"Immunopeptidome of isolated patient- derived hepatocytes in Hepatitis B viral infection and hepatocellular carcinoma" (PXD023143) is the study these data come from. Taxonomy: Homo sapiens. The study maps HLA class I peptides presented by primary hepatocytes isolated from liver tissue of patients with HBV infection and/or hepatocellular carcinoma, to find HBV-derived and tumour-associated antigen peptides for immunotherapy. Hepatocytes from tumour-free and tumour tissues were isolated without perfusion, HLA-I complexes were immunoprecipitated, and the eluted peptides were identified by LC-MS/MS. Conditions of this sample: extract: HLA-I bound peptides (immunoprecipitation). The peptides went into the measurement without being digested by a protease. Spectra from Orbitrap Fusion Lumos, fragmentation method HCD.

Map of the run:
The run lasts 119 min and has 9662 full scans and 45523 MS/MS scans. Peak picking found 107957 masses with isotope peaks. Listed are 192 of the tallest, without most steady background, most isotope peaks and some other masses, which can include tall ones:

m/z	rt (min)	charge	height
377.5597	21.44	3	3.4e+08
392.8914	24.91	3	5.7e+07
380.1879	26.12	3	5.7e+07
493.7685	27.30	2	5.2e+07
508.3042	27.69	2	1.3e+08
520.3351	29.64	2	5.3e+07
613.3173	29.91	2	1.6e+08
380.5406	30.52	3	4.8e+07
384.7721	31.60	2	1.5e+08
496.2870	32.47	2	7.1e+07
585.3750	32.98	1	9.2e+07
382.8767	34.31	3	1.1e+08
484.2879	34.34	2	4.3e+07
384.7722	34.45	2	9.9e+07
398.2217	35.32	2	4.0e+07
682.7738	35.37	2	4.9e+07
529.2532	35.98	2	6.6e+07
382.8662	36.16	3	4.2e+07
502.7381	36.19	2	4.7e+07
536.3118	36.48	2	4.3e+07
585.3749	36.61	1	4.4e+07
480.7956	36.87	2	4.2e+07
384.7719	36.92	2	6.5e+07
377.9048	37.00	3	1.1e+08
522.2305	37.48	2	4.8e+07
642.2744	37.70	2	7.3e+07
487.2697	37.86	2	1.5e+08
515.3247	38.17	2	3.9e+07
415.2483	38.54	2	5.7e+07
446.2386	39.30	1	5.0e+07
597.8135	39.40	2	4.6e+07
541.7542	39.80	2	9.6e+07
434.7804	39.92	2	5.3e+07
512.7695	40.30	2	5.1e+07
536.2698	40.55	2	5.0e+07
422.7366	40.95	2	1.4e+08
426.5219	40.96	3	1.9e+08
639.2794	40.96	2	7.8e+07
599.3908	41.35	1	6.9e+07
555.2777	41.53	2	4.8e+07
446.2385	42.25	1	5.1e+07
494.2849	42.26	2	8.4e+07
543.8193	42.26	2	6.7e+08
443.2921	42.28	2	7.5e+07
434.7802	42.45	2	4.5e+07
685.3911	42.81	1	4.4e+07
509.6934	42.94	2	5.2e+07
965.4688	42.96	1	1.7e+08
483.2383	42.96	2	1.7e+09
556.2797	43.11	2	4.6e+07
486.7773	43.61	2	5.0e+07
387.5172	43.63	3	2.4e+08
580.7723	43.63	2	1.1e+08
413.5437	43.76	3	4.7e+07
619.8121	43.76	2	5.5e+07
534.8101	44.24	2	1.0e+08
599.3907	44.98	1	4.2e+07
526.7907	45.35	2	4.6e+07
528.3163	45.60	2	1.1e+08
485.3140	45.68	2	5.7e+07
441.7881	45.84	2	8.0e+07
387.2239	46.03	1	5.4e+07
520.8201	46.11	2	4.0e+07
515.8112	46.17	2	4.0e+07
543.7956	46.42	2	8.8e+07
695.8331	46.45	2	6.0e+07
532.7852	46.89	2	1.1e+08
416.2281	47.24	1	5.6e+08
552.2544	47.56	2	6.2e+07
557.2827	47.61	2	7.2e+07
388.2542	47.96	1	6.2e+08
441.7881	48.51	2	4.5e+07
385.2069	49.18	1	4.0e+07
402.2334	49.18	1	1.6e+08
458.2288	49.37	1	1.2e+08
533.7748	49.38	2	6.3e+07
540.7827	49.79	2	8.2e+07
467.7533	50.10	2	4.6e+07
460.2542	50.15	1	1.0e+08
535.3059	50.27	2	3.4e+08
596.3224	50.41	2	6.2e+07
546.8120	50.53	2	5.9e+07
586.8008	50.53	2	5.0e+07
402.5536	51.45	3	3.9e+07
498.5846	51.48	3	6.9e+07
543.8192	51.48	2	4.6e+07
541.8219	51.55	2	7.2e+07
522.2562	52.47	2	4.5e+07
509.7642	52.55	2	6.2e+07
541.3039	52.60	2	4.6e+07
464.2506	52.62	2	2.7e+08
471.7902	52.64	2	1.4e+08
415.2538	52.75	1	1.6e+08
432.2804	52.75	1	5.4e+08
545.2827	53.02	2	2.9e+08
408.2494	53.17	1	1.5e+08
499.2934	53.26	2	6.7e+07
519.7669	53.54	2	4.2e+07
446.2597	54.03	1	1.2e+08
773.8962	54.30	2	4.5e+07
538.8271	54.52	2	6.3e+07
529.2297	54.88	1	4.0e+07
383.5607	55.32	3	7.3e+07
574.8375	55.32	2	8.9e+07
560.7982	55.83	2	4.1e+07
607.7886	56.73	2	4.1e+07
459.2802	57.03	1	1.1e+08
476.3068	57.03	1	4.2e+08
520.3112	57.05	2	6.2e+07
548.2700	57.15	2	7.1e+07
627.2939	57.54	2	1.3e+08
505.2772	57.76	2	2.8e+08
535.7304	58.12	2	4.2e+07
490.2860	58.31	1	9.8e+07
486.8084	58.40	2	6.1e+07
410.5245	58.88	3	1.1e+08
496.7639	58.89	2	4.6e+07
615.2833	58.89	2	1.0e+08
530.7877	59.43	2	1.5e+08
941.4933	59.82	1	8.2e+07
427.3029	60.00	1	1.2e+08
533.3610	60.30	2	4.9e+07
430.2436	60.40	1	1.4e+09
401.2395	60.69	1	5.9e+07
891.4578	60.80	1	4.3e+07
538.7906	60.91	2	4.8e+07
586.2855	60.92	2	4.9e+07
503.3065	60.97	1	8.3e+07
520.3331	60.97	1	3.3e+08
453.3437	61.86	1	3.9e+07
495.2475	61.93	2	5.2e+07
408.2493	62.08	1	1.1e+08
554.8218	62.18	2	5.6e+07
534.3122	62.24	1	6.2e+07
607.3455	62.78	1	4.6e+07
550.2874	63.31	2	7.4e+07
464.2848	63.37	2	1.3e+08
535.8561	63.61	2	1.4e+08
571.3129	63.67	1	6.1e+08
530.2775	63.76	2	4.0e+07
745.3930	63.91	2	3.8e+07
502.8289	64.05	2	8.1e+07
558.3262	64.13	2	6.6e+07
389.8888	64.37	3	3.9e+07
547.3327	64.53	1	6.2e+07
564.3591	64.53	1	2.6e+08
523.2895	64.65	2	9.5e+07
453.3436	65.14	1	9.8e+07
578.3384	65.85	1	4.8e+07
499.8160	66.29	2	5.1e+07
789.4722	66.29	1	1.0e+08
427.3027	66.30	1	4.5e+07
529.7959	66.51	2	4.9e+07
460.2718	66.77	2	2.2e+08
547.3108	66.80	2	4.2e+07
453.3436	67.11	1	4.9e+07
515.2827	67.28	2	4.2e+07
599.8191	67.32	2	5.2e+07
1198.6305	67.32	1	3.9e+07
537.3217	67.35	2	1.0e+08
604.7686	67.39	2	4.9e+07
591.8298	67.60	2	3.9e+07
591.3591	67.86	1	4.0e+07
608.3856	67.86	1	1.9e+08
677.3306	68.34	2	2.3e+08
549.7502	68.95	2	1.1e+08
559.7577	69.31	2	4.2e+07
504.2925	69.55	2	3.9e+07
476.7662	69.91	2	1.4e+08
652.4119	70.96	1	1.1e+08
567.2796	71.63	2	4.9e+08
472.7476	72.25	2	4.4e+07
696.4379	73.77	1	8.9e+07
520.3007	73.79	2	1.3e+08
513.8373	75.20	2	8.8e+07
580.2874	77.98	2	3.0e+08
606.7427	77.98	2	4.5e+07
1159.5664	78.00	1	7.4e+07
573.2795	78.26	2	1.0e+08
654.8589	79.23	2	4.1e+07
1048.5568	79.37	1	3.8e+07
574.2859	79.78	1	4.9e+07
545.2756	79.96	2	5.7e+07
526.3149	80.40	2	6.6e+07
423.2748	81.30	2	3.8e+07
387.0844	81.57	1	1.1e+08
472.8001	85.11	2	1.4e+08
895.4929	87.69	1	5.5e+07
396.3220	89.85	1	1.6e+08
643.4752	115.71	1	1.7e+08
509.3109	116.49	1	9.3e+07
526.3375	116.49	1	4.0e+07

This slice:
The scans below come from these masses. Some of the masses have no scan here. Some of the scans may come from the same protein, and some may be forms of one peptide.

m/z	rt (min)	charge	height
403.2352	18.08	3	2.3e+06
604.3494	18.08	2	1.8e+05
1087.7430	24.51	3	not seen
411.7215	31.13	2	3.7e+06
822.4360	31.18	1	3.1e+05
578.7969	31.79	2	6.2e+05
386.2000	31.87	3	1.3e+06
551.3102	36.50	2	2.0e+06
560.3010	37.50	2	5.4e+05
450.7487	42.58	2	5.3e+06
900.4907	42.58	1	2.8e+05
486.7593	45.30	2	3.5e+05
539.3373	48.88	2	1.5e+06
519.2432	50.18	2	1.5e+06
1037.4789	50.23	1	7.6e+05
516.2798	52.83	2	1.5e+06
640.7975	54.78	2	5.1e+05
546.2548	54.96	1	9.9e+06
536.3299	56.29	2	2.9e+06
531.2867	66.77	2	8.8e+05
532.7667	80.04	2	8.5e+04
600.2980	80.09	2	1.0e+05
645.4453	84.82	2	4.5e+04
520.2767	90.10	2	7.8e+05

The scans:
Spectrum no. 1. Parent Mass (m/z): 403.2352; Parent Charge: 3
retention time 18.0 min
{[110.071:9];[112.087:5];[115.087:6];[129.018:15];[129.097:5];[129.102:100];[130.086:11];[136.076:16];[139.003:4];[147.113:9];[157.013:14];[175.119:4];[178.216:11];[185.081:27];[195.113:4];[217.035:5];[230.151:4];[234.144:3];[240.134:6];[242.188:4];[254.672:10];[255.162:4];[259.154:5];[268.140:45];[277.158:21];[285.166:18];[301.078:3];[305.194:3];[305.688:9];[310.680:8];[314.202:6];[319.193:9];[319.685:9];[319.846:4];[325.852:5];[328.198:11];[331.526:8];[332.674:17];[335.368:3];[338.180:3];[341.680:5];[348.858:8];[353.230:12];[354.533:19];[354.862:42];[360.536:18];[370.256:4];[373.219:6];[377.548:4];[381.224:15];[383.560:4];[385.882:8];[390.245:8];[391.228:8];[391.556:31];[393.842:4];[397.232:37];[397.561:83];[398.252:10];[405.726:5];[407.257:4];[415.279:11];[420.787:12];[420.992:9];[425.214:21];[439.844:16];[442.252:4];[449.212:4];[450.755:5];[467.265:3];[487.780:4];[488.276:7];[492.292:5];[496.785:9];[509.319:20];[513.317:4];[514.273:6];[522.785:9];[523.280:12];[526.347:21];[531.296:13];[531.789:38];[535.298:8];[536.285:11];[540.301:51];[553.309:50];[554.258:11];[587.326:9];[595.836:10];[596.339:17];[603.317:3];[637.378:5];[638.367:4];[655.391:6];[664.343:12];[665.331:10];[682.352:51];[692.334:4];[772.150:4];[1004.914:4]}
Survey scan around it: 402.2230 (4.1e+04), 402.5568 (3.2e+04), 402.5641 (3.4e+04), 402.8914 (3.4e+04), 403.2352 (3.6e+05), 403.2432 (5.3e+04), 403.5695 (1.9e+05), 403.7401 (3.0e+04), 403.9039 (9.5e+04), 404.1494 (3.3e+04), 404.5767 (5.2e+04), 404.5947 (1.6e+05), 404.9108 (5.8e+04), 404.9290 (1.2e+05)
Potential peptides:
* QRLKEYRSK, confident, 99%
Labelled peaks:
112.087  immonium R-NH3
129.102  y1-H2O
130.086  y1-NH3
136.076  immonium Y
147.113  y1
234.144  y2
242.188  internal LK
254.672  b4-H2O²⁺
255.162  b4-NH3²⁺
268.140  b2-NH3
277.158  y4²⁺
285.166  b2
319.193  b5-H2O²⁺
319.685  b5-NH3²⁺
328.198  b5²⁺
332.674  y5-H2O²⁺
341.680  y5²⁺
370.256  a3
373.219  y3-NH3
381.224  b3-NH3
390.245  y3
397.232  precursor-H2O³⁺
397.561  precursor-NH3³⁺
398.252  b3
405.726  y6²⁺
449.212  internal EYR
487.780  b7²⁺
509.319  b4-NH3
522.785  b8-NH3²⁺
526.347  b4
531.296  b8²⁺
535.298  y4-H2O
536.285  y4-NH3
553.309  y4
637.378  b5-H2O
638.367  b5-NH3
655.391  b5
664.343  y5-H2O
665.331  y5-NH3
682.352  y5

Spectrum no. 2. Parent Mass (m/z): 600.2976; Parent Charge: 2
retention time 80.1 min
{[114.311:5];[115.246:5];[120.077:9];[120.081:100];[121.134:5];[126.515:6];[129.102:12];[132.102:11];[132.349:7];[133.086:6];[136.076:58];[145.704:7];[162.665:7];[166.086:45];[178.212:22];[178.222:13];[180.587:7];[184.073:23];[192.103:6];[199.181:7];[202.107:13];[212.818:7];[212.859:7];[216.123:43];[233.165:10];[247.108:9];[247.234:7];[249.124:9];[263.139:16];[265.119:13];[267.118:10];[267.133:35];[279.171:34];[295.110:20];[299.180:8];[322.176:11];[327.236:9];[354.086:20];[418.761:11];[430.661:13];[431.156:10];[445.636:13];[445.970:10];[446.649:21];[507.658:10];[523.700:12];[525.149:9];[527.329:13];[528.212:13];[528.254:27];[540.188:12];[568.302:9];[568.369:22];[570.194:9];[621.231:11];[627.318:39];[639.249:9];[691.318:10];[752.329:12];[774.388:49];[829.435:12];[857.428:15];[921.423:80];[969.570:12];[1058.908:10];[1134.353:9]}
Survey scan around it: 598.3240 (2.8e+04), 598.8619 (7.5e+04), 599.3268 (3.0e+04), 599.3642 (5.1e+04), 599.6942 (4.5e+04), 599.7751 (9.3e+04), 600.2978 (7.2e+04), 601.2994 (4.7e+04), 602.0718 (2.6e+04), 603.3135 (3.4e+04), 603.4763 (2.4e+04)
Potential peptides:
* RQQDVFM[Oxidation]FL, fairly confident, 90%
Labelled peaks:
120.081  immonium F
132.102  y1
279.171  y2
528.254  b4
568.302  precursor-CH4SO²⁺
627.318  b5
774.388  b6
857.428  b7-CH4SO
921.423  b7

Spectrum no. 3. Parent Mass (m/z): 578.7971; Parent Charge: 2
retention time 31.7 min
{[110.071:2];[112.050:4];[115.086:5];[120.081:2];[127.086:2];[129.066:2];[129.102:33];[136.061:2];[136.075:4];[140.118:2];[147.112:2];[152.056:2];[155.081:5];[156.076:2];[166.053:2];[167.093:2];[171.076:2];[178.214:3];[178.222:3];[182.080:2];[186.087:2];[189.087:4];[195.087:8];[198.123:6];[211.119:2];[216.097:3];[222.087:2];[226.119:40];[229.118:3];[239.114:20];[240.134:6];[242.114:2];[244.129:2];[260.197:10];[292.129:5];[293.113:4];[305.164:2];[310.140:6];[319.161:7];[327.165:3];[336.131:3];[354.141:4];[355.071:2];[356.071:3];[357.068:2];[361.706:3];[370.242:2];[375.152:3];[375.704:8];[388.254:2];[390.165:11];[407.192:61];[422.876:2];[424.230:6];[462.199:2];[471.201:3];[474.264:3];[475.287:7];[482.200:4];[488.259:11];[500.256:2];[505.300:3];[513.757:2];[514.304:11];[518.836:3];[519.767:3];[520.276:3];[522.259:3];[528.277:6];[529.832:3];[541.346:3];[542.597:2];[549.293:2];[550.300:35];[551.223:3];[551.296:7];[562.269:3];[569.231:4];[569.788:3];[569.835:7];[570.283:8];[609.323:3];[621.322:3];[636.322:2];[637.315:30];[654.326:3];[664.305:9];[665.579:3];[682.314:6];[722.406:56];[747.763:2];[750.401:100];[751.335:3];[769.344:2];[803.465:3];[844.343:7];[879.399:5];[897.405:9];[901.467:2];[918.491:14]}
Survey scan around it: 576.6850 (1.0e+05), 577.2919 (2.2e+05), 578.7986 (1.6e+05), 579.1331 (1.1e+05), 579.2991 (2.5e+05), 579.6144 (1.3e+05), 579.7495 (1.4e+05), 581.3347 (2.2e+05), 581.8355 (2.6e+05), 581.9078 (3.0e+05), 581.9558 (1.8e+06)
Potential peptides:
* TRNQHIPQY, fairly confident, 95%
Labelled peaks:
110.071  immonium H
136.075  immonium Y
182.080  y1
292.129  y2-H2O
293.113  y2-NH3
310.140  y2
319.161  b5²⁺
375.704  b6²⁺
390.165  y3-NH3
407.192  y3
424.230  b7²⁺
488.259  b8²⁺
500.256  b4
520.276  y4
528.277  y8²⁺
569.788  precursor-H2O²⁺
570.283  precursor-NH3²⁺
609.323  a5
637.315  b5
722.406  a6
750.401  b6
Probably mixed in: THDQSISQKL/2 at m/z 578.80, with b2 239.114, y2 260.197, b3 354.141, y3 388.254, y4 475.287, b4 482.200, b5 569.231, b6 682.314, b7 769.344, y7 803.465, b8 897.405, y8 918.491

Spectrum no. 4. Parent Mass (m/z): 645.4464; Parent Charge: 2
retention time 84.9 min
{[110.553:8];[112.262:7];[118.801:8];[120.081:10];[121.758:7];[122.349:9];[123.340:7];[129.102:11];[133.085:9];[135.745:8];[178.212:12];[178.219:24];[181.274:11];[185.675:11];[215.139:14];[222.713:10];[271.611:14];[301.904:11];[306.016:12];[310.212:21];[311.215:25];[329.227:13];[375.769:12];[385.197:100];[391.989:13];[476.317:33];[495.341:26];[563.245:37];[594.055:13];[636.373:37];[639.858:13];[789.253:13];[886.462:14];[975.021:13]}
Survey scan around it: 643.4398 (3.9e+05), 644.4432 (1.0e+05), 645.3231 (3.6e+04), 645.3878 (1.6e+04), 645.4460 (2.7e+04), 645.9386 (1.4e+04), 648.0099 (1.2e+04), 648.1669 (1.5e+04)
Potential peptides: unidentified

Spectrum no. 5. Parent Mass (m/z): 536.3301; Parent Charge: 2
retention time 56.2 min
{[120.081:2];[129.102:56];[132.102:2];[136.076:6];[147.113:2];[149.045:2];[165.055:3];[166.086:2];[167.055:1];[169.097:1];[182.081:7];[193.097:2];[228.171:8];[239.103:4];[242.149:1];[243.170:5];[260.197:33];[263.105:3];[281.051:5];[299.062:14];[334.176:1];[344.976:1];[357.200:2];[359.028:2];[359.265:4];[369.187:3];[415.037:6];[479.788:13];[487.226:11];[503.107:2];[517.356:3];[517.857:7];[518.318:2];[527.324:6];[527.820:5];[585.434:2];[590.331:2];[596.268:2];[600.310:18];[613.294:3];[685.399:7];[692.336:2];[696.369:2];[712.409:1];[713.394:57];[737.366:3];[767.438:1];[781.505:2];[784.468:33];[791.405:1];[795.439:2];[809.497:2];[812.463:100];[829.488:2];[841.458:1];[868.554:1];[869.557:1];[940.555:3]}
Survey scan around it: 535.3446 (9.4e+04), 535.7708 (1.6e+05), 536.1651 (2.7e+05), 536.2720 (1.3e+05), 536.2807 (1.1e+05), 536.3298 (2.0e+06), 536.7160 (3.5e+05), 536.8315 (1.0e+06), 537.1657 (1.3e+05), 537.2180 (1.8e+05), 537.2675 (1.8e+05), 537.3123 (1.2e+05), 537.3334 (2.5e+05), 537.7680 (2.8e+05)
Potential peptides:
* RQSDLLVKL, confident, 99%
Labelled peaks:
132.102  y1
228.171  internal VK
243.170  y2-NH3
260.197  y2
357.200  b6²⁺
359.265  y3
487.226  b4
527.324  precursor-H2O²⁺
527.820  precursor-NH3²⁺
585.434  y5
600.310  b5
685.399  a6
696.369  b6-NH3
713.394  b6
784.468  a7
795.439  b7-NH3
812.463  b7
940.555  b8

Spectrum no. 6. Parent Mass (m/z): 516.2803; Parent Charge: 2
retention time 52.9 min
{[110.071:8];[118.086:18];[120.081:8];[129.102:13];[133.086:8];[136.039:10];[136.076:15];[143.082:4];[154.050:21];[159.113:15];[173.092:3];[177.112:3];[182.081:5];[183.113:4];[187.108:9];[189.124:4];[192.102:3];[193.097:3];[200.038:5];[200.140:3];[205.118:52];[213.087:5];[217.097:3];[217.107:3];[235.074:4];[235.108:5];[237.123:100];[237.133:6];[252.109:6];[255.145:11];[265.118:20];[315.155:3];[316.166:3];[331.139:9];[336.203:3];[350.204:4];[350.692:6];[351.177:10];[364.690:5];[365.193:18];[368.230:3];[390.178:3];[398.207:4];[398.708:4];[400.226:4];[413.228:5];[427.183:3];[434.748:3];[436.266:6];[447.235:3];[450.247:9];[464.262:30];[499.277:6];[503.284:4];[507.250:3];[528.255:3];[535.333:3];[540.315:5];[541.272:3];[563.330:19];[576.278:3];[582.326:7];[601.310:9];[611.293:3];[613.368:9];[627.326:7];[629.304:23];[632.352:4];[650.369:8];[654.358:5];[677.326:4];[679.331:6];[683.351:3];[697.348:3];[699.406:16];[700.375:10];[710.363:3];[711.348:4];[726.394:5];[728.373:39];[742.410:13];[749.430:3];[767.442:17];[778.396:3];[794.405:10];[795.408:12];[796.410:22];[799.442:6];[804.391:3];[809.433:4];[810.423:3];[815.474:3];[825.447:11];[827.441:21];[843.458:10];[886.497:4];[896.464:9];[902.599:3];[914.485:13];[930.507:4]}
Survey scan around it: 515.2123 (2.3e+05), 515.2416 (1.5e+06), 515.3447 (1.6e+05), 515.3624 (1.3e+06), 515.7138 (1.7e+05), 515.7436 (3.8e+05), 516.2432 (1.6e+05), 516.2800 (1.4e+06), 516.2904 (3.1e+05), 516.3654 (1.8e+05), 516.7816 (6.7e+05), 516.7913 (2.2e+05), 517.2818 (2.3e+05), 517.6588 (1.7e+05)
Potential peptides:
* TYINHVVSV, confident, 99%
Labelled peaks:
110.071  immonium H
118.086  y1
136.076  immonium Y
187.108  y2-H2O
205.118  y2
237.123  a2
237.133  internal HV
252.109  internal NH
265.118  b2
315.155  b5²⁺
336.203  internal HVV
350.204  a3
351.177  internal NHV
364.690  b6²⁺
365.193  internal INH
450.247  internal NHVV
464.262  internal INHV
528.255  internal YINH
540.315  y5
601.310  a5
611.293  b5-H2O
629.304  b5
654.358  y6
700.375  a6
710.363  b6-H2O
711.348  b6-NH3
728.373  b6
749.430  y7-H2O
767.442  y7
799.442  a7
809.433  b7-H2O
810.423  b7-NH3
827.441  b7
896.464  b8-H2O
930.507  y8
Probably mixed in: SM[Oxidation]PDVDLHV/2 at m/z 514.74, with b2 235.074, y2 255.145, y3 368.230, y5 582.326, y6 697.348, y7 794.405

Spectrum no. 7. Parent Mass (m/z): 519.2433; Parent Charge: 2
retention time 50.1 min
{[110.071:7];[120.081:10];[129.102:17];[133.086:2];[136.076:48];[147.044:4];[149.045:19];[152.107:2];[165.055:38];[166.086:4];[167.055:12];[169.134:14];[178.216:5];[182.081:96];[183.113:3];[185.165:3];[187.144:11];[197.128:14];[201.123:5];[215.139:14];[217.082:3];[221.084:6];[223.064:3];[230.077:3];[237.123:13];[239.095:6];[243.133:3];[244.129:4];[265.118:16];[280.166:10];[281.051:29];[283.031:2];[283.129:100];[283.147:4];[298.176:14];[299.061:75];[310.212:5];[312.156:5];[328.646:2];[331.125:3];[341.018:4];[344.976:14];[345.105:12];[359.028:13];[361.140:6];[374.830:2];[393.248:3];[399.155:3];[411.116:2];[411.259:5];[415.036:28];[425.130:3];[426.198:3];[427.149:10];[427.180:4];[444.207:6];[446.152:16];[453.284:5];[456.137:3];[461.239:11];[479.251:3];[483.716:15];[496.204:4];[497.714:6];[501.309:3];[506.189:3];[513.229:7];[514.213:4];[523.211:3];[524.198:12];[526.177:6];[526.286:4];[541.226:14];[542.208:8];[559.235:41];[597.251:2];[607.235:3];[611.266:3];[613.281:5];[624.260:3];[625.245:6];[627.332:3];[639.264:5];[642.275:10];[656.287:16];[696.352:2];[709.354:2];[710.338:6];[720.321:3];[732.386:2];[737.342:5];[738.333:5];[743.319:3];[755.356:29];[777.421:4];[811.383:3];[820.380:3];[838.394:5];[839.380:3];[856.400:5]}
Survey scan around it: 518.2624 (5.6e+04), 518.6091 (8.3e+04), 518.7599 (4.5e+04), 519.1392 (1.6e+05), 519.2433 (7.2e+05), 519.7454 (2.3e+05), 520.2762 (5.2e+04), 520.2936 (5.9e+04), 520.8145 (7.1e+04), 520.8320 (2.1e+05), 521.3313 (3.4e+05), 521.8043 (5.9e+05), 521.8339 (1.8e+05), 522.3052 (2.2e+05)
Potential peptides:
* LTDNDPVTY, confident, 99%
Labelled peaks:
136.076  immonium Y
182.081  y1
183.113  internal VT-H2O
187.144  a2
197.128  b2-H2O
201.123  internal VT
215.139  b2
217.082  internal TD
230.077  internal DN
265.118  y2-H2O
280.166  internal PVT-H2O
283.129  y2
298.176  internal PVT
312.156  b3-H2O
331.125  internal TDN
345.105  internal DND
426.198  b4-H2O
427.180  b4-NH3
444.207  b4
446.152  internal TDND
461.239  y4-H2O
479.251  y4
541.226  b5-H2O
542.208  b5-NH3
559.235  b5
639.264  b6-NH3
656.287  b6
737.342  b7-H2O
738.333  b7-NH3
755.356  b7
838.394  b8-H2O
839.380  b8-NH3
856.400  b8

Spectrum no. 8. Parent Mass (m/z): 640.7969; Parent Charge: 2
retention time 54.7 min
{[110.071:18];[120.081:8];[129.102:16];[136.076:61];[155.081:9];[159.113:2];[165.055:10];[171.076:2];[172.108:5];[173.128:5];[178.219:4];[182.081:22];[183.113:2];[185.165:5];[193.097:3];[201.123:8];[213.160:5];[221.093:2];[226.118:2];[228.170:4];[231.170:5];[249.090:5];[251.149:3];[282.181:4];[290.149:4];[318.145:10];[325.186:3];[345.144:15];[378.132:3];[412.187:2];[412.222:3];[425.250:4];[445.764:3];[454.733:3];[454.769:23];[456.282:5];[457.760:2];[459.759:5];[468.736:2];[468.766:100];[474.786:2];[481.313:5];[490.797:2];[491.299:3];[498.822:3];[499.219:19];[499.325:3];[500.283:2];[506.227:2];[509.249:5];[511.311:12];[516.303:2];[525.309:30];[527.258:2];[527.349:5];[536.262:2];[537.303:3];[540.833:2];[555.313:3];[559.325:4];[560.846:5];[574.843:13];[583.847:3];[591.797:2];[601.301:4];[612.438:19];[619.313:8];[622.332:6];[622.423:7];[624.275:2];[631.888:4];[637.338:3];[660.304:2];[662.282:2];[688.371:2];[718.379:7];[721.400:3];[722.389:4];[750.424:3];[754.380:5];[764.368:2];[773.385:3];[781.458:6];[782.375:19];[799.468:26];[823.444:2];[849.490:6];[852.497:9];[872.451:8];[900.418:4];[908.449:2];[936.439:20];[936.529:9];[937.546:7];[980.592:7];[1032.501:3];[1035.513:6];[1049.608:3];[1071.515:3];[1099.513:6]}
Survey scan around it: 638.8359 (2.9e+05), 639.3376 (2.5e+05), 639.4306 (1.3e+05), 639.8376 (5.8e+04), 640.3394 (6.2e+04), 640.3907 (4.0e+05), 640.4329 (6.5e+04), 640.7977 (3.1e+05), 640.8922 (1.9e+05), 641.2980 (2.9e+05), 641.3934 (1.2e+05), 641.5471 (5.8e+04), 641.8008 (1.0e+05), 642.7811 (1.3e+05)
Potential peptides:
* M[Oxidation]TEKLYPGYY, confident, 99%
Labelled peaks:
136.076  immonium Y
182.081  y1
221.093  a2
249.090  b2
318.145  internal YPG
345.144  y2
378.132  b3
499.219  y4
506.227  b4
555.313  b5-CH4SO
601.301  b5-H2O
619.313  b5
662.282  y5
718.379  b6-CH4SO
754.380  a6
764.368  b6-H2O
782.375  b6
872.451  b8-CH4SO
1032.501  y8
1035.513  b9-CH4SO
1071.515  a9
1099.513  b9
Probably mixed in: LSVKAQTAHIVL/2 at m/z 640.39, with b2 201.123, y2 231.170, y4 481.313, b5 499.325, y7 781.458, b8 799.468, y8 852.497, b9 936.529, y9 980.592, b10 1049.608

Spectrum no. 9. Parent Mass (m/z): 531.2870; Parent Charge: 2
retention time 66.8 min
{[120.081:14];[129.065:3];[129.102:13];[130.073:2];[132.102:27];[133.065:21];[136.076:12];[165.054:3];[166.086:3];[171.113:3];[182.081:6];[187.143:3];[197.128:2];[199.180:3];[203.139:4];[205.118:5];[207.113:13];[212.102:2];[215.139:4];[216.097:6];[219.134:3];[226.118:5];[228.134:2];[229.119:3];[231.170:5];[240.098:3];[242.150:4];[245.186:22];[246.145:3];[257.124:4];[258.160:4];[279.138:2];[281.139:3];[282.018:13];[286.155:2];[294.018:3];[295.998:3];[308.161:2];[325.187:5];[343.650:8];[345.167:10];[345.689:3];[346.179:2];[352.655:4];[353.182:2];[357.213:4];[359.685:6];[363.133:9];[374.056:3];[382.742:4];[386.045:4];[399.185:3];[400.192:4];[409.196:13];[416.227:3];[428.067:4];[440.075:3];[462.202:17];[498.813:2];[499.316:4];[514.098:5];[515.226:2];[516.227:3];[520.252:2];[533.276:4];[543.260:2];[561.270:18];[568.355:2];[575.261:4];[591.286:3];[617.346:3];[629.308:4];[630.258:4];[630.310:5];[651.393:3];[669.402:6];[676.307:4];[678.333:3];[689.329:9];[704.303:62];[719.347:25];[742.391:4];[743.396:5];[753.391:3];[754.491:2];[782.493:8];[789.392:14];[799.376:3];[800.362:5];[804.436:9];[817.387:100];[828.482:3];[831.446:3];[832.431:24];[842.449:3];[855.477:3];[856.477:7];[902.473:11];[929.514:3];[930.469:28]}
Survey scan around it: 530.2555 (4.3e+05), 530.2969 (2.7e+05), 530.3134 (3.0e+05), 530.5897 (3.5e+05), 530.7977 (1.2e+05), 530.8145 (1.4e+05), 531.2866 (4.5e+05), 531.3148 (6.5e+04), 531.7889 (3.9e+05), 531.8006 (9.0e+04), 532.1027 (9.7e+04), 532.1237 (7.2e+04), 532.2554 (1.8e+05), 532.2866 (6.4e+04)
Potential peptides:
* SQM[Oxidation]VVQQLL, confident, 99%
Labelled peaks:
132.102  y1
216.097  b2
245.186  y2
346.179  internal M[Oxidation]VV
363.133  b3
462.202  b4
533.276  a5
543.260  b5-H2O
561.270  b5
689.329  b6
753.391  b7-CH4SO
789.392  a7
799.376  b7-H2O
800.362  b7-NH3
817.387  b7
902.473  a8
930.469  b8

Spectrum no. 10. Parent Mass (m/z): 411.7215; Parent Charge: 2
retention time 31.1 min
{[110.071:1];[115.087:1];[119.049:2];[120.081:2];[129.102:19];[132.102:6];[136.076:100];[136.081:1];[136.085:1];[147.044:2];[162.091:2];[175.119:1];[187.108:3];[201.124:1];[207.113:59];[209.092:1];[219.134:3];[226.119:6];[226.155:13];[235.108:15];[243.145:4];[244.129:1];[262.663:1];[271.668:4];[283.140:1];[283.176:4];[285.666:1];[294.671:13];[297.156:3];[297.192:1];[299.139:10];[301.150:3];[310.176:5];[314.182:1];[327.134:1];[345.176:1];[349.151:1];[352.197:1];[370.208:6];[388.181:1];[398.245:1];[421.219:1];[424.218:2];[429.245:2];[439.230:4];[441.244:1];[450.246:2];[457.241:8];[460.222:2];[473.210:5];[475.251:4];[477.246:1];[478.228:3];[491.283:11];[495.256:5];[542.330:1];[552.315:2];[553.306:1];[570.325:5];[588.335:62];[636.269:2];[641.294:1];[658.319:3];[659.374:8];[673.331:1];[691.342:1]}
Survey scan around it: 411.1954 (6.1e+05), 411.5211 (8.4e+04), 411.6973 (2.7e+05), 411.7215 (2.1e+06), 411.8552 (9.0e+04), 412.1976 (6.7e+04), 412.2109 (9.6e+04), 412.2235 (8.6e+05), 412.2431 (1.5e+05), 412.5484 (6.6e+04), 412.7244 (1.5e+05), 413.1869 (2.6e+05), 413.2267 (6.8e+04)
Potential peptides:
* YAPKGSSL, confident, 98%
Labelled peaks:
132.102  y1
136.076  immonium Y
201.124  y2-H2O
207.113  a2
219.134  y2
226.155  internal PK
235.108  b2
283.176  internal PKG
285.666  y6-H2O²⁺
294.671  y6²⁺
297.192  internal APK
345.176  y4-H2O
370.208  internal PKGS
457.241  internal PKGSS
491.283  y5
570.325  y6-H2O
588.335  y6
659.374  y7
673.331  b7-H2O
691.342  b7

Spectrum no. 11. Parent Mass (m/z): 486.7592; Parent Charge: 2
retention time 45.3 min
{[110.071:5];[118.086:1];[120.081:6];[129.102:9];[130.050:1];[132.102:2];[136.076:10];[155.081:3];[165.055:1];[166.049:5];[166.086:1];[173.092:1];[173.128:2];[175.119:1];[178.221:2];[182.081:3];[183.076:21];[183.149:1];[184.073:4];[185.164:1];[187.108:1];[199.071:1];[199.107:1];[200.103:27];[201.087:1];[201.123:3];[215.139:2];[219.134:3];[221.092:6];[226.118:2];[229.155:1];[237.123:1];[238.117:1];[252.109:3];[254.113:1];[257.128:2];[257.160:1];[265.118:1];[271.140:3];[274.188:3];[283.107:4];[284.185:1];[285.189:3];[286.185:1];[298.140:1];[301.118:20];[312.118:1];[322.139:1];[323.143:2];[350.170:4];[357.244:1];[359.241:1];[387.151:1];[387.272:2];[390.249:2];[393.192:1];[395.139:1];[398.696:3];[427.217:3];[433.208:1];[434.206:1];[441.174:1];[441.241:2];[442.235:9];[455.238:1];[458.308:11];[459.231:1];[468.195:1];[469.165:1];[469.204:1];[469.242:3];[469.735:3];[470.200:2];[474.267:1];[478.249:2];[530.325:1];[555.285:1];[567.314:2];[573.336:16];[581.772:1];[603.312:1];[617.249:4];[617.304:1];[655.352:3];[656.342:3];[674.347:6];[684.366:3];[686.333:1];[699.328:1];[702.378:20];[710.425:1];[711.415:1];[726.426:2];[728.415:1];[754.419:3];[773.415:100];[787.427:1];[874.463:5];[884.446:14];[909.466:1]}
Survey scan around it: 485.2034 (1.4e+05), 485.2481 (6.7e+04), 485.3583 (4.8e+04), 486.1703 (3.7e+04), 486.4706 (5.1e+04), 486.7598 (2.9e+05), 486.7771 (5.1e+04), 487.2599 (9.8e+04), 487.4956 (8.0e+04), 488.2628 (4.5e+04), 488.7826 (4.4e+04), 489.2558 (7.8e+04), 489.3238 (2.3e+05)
Potential peptides:
* AQAEDALRV, confident, 98%
Labelled peaks:
118.086  y1
173.092  internal AE-CO
183.076  b2-NH3
200.103  b2
201.087  internal AE
254.113  b3-NH3
257.160  y2-NH3
271.140  b3
274.188  y2
387.151  internal AEDA
387.272  y3
442.235  y8-H2O²⁺
458.308  y4
478.249  precursor-NH3²⁺
573.336  y5
684.366  y6-H2O
699.328  b7
702.378  y6
773.415  y7
884.446  y8-NH3

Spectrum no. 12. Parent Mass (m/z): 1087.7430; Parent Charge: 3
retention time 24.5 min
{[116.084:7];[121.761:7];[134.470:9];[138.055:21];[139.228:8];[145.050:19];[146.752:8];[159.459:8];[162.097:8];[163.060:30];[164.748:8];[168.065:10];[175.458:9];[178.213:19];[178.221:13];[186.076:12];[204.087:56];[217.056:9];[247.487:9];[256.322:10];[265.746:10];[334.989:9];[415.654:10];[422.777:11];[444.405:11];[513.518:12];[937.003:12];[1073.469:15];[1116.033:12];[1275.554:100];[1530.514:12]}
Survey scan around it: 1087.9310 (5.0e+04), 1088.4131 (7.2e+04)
Potential peptides: no confident match

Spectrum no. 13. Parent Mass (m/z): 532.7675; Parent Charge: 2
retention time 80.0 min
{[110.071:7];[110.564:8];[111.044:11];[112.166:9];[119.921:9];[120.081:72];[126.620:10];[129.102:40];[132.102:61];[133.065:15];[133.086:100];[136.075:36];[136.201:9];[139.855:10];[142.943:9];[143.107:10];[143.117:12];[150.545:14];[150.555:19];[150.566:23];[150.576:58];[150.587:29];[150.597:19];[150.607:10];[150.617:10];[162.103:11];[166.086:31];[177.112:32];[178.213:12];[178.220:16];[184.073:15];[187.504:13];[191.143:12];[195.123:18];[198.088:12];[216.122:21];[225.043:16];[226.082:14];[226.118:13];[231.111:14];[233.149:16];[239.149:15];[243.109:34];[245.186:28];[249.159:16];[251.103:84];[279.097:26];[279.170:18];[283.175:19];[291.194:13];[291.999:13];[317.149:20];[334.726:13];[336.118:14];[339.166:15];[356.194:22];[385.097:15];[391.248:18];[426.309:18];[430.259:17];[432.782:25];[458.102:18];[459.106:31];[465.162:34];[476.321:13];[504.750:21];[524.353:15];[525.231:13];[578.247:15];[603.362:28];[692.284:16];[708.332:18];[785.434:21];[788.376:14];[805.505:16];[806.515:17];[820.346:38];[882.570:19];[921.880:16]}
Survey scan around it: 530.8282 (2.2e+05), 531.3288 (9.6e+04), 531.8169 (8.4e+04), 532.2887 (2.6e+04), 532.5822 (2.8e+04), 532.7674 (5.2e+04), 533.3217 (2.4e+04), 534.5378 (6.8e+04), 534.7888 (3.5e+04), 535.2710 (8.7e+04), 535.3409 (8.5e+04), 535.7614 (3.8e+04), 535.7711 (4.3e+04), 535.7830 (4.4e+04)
Potential peptides:
* DYGEINQLL, confident, 99%
Labelled peaks:
132.102  y1
136.075  immonium Y
245.186  y2
251.103  a2
279.097  b2
336.118  b3
356.194  internal INQ
465.162  b4
578.247  b5
692.284  b6
820.346  b7

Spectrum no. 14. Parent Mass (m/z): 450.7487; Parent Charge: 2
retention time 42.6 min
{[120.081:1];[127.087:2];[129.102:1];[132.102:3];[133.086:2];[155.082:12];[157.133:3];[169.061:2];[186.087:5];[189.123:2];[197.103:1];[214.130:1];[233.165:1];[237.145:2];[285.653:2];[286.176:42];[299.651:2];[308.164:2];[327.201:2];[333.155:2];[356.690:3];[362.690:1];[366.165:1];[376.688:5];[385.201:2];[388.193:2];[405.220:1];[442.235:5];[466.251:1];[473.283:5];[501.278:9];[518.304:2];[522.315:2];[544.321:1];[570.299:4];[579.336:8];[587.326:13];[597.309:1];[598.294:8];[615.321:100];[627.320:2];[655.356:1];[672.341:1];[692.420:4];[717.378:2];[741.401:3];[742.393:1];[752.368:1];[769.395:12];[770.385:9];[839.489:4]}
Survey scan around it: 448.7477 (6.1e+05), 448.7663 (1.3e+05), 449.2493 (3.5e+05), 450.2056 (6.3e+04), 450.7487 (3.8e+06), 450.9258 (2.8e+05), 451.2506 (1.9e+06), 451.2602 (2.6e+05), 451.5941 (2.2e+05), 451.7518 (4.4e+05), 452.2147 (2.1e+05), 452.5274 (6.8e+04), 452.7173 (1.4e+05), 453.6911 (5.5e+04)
Potential peptides:
* GRSSLNPGL, confident, 99%
Labelled peaks:
127.087  internal PG-CO
132.102  y1
155.082  internal PG
186.087  b4-NH3²⁺
189.123  y2
197.103  b2-NH3
214.130  b2
286.176  y3
299.651  b6-NH3²⁺
308.164  b6²⁺
356.690  b7²⁺
376.688  b8-NH3²⁺
385.201  b8²⁺
388.193  b4
442.235  precursor-NH3²⁺
473.283  a5
501.278  b5
587.326  a6
597.309  b6-H2O
598.294  b6-NH3
615.321  b6
741.401  a8
752.368  b8-NH3
769.395  b8

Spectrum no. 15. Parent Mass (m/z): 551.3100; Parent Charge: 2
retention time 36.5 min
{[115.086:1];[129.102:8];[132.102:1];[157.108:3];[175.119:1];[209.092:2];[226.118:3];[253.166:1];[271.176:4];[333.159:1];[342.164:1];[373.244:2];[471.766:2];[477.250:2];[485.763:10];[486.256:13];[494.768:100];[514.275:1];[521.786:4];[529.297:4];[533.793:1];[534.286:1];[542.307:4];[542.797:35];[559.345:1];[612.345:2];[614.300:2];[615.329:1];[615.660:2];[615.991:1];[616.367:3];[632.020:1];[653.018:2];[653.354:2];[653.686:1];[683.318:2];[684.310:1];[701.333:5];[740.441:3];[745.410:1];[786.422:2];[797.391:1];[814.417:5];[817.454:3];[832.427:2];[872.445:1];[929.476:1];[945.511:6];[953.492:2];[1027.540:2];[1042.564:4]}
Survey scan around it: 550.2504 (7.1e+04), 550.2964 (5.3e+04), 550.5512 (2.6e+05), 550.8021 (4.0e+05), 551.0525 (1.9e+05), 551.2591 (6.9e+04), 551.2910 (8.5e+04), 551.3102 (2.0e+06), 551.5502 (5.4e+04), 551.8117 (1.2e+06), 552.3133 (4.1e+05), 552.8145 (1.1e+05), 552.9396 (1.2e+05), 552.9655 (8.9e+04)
Potential peptides:
* RQNNTSLRL, confident, 99%
Labelled peaks:
132.102  y1
271.176  y2-NH3
342.164  b6-H2O²⁺
477.250  b8-NH3²⁺
485.763  b8²⁺
542.307  precursor-H2O²⁺
542.797  precursor-NH3²⁺
614.300  b5
683.318  b6-H2O
684.310  b6-NH3
701.333  b6
786.422  a7
797.391  b7-NH3
814.417  b7
817.454  y7
945.511  y8
953.492  b8-NH3

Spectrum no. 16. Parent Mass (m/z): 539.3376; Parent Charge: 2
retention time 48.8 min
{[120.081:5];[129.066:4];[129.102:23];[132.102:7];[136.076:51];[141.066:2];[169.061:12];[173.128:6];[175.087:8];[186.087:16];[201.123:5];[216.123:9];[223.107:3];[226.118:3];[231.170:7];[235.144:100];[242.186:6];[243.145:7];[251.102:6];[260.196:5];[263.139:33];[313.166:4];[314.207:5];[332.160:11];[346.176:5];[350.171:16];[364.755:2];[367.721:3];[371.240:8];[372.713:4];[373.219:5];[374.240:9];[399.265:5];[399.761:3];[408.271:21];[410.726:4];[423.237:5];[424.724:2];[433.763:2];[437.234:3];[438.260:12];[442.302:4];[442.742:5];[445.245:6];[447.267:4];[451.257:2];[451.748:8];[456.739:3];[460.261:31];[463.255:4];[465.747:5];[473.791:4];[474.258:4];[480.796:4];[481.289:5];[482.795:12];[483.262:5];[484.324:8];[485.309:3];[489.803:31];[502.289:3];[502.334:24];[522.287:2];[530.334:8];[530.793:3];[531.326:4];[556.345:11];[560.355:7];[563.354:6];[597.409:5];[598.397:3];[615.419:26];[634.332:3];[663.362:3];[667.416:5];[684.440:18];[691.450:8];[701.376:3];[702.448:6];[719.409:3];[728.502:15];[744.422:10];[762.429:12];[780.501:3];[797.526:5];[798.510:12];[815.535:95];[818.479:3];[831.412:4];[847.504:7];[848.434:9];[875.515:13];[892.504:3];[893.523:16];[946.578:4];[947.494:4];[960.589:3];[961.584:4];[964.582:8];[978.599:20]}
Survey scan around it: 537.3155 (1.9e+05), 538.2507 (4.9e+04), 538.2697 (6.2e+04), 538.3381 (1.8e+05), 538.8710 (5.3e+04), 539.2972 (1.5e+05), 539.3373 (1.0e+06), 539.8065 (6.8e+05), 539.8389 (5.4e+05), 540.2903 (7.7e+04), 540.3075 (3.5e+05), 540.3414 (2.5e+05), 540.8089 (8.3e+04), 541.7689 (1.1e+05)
Potential peptides:
* VYSLIKNKI, confident, 99%
Labelled peaks:
132.102  y1
136.076  immonium Y
173.128  internal SL-CO
201.123  internal SL
223.107  internal YS-CO
235.144  a2
242.186  y2-H2O
243.145  internal KN
251.102  internal YS
260.196  y2
263.139  b2
314.207  internal SLI
332.160  b3-H2O
350.171  b3
364.755  y6²⁺
371.240  internal KNK
374.240  y3
399.265  y7-H2O²⁺
399.761  y7-NH3²⁺
408.271  y7²⁺
442.302  internal SLIK
445.245  b4-H2O
463.255  b4
473.791  b8²⁺
480.796  y8-H2O²⁺
481.289  y8-NH3²⁺
484.324  y4-H2O
485.309  y4-NH3
489.803  y8²⁺
502.334  y4
530.334  precursor-H2O²⁺
598.397  y5-NH3
615.419  y5
728.502  y6
797.526  y7-H2O
798.510  y7-NH3
815.535  y7
818.479  b7
946.578  b8
960.589  y8-H2O
978.599  y8

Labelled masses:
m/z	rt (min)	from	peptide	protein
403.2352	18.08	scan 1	QRLKEYRSK	RPL13
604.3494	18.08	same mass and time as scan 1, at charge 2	QRLKEYRSK	RPL13
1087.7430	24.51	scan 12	unknown	-
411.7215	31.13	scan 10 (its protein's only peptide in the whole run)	YAPKGSSL	SGPL1 (rests on one peptide)
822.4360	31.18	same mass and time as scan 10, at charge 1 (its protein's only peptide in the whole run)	YAPKGSSL	SGPL1 (rests on one peptide)
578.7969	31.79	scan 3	TRNQHIPQY	CTSZ
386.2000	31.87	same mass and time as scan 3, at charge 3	TRNQHIPQY	CTSZ
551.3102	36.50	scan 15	RQNNTSLRL	ABCC3
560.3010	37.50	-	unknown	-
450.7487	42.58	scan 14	GRSSLNPGL	ABCC3
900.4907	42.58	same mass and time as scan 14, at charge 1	GRSSLNPGL	ABCC3
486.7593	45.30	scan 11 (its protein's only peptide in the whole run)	AQAEDALRV	CENPX (rests on one peptide)
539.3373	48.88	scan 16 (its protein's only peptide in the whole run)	VYSLIKNKI	PRKAG2 (rests on one peptide)
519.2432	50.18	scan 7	LTDNDPVTY	ABCC3
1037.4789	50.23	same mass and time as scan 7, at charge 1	LTDNDPVTY	ABCC3
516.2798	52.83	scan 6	TYINHVVSV	CTSZ
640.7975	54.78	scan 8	M[Oxidation]TEKLYPGYY	PLOD1
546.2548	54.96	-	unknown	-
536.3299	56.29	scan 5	RQSDLLVKL	EXOSC9
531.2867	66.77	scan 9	SQM[Oxidation]VVQQLL	ABCC3
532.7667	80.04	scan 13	DYGEINQLL	SESN1
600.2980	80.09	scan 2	RQQDVFM[Oxidation]FL	PLOD1
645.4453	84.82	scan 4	unknown	-
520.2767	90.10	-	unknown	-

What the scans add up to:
- Scans 2 and 8: 2 peptides of Procollagen-lysine,2-oxoglutarate 5-dioxygenase 1 (PLOD1, Q02809). These scans cover residues 488-496 and 623-632 of its 727 residues.
- Scans 3 and 6: 2 peptides of Cathepsin Z (CTSZ, Q9UBR2). These scans cover residues 80-88 and 237-245 of its 303 residues.
- Scans 7, 9, 14 and 15: 4 peptides of ATP-binding cassette sub-family C member 3 (ABCC3, O15438). These scans cover residues 249-257, 889-897, 1004-1012 and 1217-1225 of its 1527 residues.